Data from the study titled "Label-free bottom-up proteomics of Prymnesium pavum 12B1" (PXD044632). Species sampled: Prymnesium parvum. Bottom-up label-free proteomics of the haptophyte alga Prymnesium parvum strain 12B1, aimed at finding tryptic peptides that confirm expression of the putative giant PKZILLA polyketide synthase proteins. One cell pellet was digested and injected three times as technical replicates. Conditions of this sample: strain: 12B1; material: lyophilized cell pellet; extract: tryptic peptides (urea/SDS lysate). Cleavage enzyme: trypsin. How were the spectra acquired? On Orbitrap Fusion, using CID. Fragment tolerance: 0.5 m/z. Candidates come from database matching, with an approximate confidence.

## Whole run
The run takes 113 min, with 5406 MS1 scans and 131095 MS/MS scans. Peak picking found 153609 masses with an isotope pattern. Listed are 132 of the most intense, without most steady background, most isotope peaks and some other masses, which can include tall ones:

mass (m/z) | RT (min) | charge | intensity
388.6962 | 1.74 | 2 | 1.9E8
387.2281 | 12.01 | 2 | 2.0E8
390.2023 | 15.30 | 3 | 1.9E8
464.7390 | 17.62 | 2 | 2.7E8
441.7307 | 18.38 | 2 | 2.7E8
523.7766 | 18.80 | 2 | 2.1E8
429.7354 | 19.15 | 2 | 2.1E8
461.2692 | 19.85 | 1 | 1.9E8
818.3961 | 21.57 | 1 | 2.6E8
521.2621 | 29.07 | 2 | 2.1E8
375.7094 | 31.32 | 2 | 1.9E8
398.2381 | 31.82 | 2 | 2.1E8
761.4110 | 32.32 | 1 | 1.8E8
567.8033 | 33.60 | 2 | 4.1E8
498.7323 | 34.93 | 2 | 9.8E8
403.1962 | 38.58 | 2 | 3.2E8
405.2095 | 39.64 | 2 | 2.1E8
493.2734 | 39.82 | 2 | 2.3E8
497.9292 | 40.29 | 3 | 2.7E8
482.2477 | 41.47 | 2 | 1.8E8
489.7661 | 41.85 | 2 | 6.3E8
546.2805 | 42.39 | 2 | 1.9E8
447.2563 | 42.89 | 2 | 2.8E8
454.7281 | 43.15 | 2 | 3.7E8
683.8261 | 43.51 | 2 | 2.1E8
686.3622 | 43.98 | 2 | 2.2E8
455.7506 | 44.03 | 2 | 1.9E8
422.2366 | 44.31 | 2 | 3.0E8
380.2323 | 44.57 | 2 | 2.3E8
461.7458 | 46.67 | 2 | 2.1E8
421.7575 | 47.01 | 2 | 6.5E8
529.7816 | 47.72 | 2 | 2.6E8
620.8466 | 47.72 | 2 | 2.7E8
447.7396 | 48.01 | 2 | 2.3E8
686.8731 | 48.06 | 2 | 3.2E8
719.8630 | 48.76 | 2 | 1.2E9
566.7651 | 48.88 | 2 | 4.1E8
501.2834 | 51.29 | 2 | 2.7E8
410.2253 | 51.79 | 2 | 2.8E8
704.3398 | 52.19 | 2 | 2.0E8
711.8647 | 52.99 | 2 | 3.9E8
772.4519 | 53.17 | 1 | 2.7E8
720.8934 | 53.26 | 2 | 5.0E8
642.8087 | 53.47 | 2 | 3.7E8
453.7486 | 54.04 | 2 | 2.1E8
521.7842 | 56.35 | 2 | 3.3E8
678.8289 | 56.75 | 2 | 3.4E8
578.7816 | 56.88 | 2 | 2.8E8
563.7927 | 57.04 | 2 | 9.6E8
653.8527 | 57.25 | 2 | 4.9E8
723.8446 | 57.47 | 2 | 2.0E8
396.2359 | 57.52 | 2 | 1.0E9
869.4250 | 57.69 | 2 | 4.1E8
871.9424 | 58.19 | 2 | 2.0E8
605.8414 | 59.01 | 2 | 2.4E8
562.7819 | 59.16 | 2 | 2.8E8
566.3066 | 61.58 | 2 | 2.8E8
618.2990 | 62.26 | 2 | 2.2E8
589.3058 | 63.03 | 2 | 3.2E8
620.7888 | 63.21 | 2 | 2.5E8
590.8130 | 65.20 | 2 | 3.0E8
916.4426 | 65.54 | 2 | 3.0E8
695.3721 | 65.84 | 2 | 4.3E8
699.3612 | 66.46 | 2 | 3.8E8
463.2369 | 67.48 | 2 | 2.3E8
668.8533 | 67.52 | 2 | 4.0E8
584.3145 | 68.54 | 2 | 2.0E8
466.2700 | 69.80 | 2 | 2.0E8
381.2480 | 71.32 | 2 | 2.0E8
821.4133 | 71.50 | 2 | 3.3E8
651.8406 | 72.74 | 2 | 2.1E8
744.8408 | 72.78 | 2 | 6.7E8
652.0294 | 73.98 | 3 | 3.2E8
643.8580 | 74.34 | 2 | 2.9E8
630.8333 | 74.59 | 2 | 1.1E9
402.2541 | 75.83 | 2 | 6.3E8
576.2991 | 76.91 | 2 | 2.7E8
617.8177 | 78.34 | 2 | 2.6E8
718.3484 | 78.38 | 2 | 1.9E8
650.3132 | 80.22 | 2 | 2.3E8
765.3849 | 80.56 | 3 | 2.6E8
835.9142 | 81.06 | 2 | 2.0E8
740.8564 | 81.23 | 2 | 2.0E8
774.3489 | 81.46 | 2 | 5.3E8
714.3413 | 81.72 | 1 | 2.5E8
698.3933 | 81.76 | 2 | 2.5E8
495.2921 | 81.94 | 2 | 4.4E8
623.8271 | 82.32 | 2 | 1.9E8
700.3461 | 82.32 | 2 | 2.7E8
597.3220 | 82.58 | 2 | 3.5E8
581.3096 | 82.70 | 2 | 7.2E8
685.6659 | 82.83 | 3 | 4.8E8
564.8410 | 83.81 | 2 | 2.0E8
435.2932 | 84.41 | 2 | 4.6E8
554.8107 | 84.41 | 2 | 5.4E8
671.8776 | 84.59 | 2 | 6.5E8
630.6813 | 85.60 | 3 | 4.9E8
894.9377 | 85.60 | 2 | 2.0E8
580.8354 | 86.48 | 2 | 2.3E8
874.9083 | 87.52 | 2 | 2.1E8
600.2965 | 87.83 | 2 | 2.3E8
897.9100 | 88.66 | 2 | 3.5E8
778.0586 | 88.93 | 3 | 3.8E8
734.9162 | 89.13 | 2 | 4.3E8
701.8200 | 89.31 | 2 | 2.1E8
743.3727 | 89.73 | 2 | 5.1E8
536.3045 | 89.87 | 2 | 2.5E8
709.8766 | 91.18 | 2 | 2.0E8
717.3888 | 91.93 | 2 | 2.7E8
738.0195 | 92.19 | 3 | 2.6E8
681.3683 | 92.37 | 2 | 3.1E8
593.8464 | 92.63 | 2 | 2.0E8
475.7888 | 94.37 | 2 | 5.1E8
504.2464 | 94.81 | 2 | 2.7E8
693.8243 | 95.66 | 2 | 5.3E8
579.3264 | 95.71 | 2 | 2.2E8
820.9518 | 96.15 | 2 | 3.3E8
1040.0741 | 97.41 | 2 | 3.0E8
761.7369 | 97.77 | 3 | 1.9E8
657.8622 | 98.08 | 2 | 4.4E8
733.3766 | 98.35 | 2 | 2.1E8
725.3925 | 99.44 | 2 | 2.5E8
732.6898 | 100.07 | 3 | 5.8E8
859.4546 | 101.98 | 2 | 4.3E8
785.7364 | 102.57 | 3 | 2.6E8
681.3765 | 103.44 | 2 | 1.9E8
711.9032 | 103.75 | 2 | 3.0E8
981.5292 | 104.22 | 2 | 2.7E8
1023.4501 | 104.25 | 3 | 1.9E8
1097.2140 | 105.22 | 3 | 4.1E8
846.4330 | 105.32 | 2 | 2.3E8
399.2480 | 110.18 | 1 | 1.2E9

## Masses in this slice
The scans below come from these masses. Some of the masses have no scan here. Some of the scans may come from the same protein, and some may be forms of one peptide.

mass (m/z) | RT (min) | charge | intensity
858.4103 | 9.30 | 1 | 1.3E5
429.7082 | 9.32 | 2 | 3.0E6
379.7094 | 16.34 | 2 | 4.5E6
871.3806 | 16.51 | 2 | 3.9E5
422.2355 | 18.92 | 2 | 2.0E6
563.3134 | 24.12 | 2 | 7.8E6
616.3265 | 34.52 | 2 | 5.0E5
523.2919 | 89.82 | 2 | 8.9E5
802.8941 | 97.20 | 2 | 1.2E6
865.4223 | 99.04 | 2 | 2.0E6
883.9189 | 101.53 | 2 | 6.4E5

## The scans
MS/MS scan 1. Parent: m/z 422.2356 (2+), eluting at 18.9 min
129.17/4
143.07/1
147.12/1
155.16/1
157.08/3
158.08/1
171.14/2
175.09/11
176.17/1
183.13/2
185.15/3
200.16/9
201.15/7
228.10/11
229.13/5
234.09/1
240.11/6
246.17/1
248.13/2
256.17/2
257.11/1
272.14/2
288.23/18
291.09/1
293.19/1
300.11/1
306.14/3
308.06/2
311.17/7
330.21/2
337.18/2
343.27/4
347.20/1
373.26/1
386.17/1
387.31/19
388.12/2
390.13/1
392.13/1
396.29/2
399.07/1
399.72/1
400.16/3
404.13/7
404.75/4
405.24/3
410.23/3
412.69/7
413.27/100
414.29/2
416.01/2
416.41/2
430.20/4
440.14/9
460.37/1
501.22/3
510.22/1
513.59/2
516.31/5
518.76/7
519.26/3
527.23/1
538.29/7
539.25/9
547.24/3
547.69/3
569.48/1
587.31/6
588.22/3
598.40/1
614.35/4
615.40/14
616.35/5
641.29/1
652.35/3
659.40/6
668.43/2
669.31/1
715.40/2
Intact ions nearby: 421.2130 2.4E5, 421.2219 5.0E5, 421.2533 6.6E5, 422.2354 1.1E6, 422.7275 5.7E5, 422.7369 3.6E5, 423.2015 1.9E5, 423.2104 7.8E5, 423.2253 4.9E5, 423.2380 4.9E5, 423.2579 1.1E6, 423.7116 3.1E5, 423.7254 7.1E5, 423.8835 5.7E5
Top candidate: QQAEVLR (90%) or ALASASAPR (5%)
Peak assignments (top candidate): 413.27: prec-H2O(2+), 387.31: y3, 288.23: y2, 175.09: y1, 539.25: b5-NH3, 440.14: b4-NH3, 538.29: b5-H2O, 311.17: b3-NH3, 240.11: b2-NH3, 587.31: y5, 516.31: y4, 652.35: b6-NH3, 588.22: y5 M+1, 157.08: y1-H2O, 388.12: y3 M+1

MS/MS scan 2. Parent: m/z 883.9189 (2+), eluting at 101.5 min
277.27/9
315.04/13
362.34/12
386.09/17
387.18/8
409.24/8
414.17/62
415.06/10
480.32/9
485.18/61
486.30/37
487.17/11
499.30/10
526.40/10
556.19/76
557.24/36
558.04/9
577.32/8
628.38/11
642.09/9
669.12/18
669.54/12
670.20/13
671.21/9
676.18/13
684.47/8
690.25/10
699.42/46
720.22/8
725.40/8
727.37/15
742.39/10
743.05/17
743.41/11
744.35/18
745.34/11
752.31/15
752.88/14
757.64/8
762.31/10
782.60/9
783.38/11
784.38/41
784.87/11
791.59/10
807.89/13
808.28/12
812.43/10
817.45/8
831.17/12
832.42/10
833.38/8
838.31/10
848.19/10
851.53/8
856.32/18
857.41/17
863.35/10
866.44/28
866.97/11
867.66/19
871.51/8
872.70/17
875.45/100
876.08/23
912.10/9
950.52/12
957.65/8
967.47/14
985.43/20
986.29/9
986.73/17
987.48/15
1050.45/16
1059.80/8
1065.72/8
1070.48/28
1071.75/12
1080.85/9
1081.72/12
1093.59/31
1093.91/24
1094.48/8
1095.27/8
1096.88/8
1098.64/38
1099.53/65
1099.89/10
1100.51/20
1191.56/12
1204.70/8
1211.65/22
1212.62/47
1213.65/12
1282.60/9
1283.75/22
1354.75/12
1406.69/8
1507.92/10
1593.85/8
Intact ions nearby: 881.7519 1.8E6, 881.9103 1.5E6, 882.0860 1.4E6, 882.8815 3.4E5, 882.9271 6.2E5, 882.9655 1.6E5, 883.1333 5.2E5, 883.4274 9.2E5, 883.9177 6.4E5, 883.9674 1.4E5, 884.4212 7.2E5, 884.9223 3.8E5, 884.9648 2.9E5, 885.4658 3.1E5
Top candidate: no reliable match

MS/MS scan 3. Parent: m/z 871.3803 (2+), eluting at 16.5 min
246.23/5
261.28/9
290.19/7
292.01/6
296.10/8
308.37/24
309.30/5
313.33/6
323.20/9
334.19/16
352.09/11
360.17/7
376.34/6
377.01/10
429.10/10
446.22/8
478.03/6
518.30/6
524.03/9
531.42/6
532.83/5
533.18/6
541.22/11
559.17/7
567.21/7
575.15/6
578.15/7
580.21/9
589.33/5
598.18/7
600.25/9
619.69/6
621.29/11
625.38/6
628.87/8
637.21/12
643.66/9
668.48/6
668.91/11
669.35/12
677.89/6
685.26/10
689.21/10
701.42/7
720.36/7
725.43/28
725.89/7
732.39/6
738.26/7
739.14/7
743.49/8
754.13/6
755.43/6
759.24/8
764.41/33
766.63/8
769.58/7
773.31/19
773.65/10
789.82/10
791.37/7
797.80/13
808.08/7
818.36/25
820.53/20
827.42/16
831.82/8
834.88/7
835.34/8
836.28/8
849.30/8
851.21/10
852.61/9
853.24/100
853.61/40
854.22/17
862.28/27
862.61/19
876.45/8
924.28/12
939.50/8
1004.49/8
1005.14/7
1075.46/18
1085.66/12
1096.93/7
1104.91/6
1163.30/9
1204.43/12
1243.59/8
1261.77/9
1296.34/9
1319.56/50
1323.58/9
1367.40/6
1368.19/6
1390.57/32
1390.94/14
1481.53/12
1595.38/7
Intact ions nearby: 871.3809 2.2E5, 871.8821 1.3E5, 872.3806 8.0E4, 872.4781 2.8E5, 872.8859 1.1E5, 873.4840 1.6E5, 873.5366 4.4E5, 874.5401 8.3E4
Top candidate: LTHADEAEGGGEEAGGGGK (99%)
Protein: Uncharacterized protein (AB1Y20_020815, A0AB34JVP8)
Peak assignments: 1319.56: y15, 764.41: y17(2+), 1390.57: y16, 862.28: prec-H2O(2+), 818.36: y10, 1075.46: y13, 334.19: b3-H2O, 1481.53: b16, 924.28: b9, 1204.43: y14, 352.09: b3, 1296.34: b13, 261.28: y3, 1004.49: y12, 446.22: y6, 849.30: b8-H2O, 738.26: b7, 720.36: b7-H2O, 1367.40: b14, 575.15: y7

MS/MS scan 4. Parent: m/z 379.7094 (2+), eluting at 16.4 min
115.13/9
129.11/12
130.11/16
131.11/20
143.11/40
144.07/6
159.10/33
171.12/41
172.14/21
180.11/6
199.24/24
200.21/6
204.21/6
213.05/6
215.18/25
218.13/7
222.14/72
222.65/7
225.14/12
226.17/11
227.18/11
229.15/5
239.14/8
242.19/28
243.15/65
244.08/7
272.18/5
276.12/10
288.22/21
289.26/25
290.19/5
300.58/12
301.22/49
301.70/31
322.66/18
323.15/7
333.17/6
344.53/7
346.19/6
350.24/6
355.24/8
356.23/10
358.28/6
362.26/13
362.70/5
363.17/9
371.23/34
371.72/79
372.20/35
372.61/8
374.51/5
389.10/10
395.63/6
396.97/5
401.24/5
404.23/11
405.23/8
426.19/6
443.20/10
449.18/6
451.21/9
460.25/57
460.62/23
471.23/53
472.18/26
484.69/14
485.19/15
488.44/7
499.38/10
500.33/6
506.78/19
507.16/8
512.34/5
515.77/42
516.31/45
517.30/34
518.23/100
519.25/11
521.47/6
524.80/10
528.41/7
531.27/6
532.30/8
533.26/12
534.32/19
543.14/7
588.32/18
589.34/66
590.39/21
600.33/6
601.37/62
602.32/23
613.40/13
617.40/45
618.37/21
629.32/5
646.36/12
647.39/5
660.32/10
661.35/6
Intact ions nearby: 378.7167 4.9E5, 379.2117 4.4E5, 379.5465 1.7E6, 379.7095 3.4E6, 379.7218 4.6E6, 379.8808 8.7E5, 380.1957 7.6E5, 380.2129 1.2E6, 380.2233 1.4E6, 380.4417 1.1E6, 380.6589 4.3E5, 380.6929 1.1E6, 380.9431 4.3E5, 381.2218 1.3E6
Top candidate: no reliable match

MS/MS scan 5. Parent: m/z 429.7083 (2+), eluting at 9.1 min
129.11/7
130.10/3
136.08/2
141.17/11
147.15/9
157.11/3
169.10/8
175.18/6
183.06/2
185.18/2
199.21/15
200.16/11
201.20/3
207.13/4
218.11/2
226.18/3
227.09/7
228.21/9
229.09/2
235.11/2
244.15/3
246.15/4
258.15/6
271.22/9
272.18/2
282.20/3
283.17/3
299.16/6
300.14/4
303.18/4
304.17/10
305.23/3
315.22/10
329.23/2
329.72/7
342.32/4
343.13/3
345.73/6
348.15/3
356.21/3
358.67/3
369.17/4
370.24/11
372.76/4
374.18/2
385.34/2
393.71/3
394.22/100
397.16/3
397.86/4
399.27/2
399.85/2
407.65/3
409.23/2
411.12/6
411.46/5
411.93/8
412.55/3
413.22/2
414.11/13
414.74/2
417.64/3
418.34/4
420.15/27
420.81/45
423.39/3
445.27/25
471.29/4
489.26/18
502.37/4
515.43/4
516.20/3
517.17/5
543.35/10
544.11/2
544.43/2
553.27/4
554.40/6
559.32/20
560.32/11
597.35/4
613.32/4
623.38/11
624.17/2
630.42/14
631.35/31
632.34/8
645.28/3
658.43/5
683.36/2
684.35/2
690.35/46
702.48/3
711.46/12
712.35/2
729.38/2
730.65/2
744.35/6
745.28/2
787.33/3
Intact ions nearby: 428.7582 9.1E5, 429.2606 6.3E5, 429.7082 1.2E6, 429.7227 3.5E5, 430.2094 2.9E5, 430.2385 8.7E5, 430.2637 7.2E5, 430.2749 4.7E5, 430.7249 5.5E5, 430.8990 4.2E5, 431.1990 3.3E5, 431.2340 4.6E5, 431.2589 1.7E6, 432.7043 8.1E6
Top candidate: APMNPGGSK (98%)
Protein: NADH dehydrogenase [ubiquinone] 1 beta subcomplex subunit 9 (AB1Y20_005085, A0AB34J5I7)
Peak assignments: 394.22: y8(2+), 690.35: y7, 420.81: prec-H2O(2+), 445.27: y5, 559.32: y6, 414.11: b4, 141.17: a2, 271.22: y6-H2O(2+), 147.15: y1, 169.10: b2, 129.11: y1-H2O, 397.16: b4-NH3, 282.20: b3-H2O

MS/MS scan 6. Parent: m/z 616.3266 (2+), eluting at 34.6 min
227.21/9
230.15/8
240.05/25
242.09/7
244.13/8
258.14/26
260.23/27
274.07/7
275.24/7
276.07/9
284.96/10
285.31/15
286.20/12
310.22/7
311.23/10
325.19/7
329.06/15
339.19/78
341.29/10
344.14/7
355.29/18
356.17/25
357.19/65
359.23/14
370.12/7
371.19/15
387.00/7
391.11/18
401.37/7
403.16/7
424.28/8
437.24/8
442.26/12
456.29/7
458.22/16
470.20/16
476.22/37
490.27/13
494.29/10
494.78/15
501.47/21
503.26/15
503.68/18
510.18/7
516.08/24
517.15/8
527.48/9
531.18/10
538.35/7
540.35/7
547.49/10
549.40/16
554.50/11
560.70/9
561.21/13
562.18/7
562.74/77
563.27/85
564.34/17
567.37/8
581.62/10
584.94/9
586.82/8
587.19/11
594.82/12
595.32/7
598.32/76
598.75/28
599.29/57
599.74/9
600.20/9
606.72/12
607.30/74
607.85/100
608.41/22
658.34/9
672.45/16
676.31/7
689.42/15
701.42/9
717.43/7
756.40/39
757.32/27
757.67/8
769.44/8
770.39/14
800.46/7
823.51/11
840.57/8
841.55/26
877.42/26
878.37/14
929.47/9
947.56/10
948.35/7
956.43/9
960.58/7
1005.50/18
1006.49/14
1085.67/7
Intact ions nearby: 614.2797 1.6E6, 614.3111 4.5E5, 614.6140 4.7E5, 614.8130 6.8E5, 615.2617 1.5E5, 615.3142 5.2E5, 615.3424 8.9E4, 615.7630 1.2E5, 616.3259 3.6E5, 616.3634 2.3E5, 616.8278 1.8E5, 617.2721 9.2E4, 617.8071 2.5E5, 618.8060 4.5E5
Top candidate: LLQSTQAVDEK (99%)
Protein: Uncharacterized protein (AB1Y20_016938, A0AB34IAI1)
Peak assignments: 607.30: prec-H2O(2+), 841.55: b8, 258.14: y2-H2O, 877.42: y8, 355.29: b3, 391.11: y3, 1005.50: y9, 689.42: y6, 503.26: y9(2+), 1006.49: y9 M+1, 878.37: y8 M+1, 490.27: y4, 561.21: y5, 442.26: b4, 823.51: b8-H2O, 956.43: b9, 276.07: y2, 227.21: b2, 424.28: b4-H2O, 1085.67: b10

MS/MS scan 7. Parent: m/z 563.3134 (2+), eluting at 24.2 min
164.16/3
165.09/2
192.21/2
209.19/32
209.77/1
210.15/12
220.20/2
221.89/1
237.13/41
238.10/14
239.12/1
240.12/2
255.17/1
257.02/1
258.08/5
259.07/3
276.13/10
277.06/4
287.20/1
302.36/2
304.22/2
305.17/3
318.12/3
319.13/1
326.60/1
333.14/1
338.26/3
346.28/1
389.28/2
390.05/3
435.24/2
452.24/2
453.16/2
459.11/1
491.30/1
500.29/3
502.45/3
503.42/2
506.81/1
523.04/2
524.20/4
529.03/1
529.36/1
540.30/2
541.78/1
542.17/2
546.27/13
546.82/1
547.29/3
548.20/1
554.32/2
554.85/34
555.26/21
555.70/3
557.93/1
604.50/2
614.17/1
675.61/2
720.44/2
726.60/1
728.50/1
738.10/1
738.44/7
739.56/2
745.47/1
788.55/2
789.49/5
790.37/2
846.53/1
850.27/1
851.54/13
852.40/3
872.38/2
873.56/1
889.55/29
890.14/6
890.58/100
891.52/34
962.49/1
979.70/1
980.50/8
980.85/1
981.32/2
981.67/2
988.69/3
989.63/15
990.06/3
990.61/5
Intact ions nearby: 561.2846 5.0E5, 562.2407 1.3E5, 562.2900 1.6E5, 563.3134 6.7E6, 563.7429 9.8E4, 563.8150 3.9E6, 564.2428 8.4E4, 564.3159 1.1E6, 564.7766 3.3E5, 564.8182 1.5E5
Top candidate: HVTNATLIEK (99%)
Protein: NADH dehydrogenase [ubiquinone] 1 beta subcomplex subunit 9 (AB1Y20_005085, A0AB34J5I7)
Peak assignments: 237.13: b2, 209.19: a2, 889.55: y8, 555.26: prec-NH3(2+), 276.13: y2, 258.08: y2-H2O, 338.26: b3, 988.69: y9, 502.45: y4, 452.24: b4, 788.55: y7

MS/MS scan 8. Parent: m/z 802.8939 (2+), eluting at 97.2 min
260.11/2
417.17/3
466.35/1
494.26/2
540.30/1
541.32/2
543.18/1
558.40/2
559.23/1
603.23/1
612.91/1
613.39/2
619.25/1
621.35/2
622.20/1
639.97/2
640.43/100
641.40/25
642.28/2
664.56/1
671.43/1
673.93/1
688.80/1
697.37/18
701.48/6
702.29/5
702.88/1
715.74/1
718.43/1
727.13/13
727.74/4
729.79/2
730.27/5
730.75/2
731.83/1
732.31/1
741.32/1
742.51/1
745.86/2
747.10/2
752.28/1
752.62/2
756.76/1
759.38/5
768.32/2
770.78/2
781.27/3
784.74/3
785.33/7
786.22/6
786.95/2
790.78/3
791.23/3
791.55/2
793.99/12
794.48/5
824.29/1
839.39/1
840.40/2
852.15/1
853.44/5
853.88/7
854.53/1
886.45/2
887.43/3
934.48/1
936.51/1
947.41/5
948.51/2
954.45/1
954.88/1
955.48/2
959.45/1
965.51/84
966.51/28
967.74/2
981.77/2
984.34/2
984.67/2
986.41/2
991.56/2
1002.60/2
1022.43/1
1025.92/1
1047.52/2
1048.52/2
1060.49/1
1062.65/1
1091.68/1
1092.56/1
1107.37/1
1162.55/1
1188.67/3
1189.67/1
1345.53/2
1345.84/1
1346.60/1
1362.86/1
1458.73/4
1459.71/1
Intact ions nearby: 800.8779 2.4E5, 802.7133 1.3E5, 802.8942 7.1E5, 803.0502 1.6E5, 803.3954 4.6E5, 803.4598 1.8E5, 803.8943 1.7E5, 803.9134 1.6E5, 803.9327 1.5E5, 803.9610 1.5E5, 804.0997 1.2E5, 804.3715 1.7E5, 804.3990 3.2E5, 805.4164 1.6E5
Top candidate: GHTPEVC[Carbamidomethyl]AIPPWIQ (90%)
Protein: NADH dehydrogenase [ubiquinone] 1 beta subcomplex subunit 9 (AB1Y20_005085, A0AB34J5I7)
Peak assignments: 640.43: y5, 965.51: b9, 966.51: b9 M+1, 641.40: y5 M+1, 793.99: prec-H2O(2+), 947.41: b9-H2O, 1458.73: b13, 781.27: b7, 621.35: b6, 948.51: b9-H2O M+1, 1459.71: b13 M+1

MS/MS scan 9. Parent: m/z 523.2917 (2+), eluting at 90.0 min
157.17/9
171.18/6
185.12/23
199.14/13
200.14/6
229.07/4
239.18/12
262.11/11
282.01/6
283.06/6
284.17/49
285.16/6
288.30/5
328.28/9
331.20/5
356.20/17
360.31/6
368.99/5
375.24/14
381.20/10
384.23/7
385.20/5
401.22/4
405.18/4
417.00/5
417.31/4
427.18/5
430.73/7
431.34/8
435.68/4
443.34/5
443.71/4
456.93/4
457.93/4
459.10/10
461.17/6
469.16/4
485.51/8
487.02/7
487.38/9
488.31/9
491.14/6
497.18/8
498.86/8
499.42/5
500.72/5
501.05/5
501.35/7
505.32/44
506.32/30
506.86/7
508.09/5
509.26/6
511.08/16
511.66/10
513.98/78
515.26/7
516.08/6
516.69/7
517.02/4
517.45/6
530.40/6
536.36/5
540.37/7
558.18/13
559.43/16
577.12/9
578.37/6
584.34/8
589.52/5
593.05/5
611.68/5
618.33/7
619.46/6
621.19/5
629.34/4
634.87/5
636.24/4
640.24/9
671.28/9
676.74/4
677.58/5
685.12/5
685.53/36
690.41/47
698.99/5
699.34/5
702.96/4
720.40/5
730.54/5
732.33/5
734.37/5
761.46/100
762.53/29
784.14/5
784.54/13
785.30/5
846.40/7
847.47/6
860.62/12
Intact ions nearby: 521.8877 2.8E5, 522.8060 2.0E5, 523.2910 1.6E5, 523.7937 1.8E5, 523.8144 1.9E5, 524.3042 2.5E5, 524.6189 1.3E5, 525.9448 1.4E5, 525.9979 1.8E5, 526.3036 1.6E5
Top candidate: GAAGVMALLSR (99%)
Protein: ABC transporter domain-containing protein (AB1Y20_014197, A0AB34IEA8)
Peak assignments: 513.98: prec-H2O(2+), 690.41: y6, 356.20: b5, 559.43: y5, 375.24: y3, 784.54: b9, 558.18: b7, 239.18: b4-H2O, 262.11: y2, 488.31: y4, 157.17: y1-H2O, 487.38: b6, 671.28: b8, 846.40: y8

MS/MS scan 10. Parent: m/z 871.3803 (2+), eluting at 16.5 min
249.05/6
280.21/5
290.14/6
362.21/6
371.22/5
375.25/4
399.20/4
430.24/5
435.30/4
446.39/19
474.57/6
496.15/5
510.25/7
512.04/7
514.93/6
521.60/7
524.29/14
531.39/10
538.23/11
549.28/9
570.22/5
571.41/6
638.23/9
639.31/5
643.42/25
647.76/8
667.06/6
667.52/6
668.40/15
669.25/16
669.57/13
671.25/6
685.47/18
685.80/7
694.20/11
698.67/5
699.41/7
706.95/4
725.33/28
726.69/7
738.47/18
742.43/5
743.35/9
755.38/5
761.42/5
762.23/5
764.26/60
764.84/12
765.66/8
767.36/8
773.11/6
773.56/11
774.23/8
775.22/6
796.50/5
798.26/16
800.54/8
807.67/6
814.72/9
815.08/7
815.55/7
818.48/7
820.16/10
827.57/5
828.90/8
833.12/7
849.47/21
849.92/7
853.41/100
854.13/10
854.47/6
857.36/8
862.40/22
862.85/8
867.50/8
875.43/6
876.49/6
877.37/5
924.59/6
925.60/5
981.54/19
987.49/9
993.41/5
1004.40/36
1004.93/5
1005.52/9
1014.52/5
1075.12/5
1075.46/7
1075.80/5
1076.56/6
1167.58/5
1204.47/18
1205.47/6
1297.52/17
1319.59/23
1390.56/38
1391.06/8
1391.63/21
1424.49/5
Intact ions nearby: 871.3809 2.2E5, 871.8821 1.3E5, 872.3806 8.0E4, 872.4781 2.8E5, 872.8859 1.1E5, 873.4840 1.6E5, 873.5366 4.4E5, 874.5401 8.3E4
The same precursor as scan 3 and at about the same time. Recurring here: scan 3's y6, y10, y12, y13, y14, y15, y16 and y17(2+).
Top candidate: LTHADEAEGGGEEAGGGGK (99%)
Protein: Uncharacterized protein (AB1Y20_020815, A0AB34JVP8)
Peak assignments: 764.26: y17(2+), 1390.56: y16, 1004.40: y12, 1319.59: y15, 862.40: prec-H2O(2+), 849.47: b8-H2O, 446.39: y6, 981.54: b10, 1204.47: y14, 738.47: b7, 538.23: b5, 987.49: y12-NH3, 814.72: y18(2+), 743.35: y9-H2O, 857.36: y11-H2O, 867.50: b8, 1075.46: y13, 510.25: a5, 818.48: y10, 667.52: b6, 924.59: b9, 875.43: y11, 1205.47: y14 M+1, 761.42: y9, 1424.49: b15, 925.60: b9 M+1, 1167.58: b12, 375.25: y5

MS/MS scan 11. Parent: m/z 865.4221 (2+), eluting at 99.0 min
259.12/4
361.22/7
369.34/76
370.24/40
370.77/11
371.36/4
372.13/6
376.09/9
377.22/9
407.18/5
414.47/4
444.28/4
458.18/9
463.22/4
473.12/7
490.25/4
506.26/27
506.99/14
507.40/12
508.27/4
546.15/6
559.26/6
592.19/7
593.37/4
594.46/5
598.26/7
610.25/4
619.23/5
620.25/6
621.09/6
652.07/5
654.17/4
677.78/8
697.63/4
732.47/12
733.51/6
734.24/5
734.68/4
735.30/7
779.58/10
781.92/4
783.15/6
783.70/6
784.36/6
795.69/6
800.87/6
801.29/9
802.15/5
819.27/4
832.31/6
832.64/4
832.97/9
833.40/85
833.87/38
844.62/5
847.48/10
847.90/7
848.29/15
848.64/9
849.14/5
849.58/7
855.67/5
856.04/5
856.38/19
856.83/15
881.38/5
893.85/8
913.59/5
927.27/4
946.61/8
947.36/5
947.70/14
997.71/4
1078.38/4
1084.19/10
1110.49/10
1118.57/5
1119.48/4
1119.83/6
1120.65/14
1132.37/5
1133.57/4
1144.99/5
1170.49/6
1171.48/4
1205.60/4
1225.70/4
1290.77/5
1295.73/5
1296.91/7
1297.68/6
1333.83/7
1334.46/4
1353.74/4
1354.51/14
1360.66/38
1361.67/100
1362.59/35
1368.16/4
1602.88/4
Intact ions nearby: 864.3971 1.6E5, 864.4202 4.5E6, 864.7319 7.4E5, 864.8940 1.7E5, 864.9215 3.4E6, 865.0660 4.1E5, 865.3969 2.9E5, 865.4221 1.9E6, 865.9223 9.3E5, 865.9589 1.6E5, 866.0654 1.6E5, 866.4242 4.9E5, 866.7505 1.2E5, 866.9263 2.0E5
Top candidate: unknown

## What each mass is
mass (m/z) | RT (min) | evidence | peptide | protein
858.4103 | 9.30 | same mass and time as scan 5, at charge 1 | APMNPGGSK | NADH dehydrogenase [ubiquinone] 1 beta subcomplex subunit 9 (A0AB34J5I7)
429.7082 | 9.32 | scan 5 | APMNPGGSK | NADH dehydrogenase [ubiquinone] 1 beta subcomplex subunit 9 (A0AB34J5I7)
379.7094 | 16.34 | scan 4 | not assigned | -
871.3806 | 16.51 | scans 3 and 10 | LTHADEAEGGGEEAGGGGK | Uncharacterized protein (A0AB34JVP8)
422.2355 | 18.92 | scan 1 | QQAEVLR | -
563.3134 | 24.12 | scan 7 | HVTNATLIEK | NADH dehydrogenase [ubiquinone] 1 beta subcomplex subunit 9 (A0AB34J5I7)
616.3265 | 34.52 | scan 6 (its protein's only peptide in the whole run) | LLQSTQAVDEK | Uncharacterized protein (A0AB34IAI1) (rests on one peptide)
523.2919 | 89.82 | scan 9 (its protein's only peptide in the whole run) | GAAGVMALLSR | ABC transporter domain-containing protein (A0AB34IEA8) (rests on one peptide)
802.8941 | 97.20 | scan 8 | GHTPEVC[Carbamidomethyl]AIPPWIQ | NADH dehydrogenase [ubiquinone] 1 beta subcomplex subunit 9 (A0AB34J5I7)
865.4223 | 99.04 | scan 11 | not assigned | -
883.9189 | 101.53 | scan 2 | not assigned | -

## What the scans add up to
- Scans 5, 7 and 8: 3 peptides of NADH dehydrogenase [ubiquinone] 1 beta subcomplex subunit 9 (AB1Y20_005085, A0AB34J5I7). These scans cover residues 46-55, 75-83 and 93-106 of its 106 residues.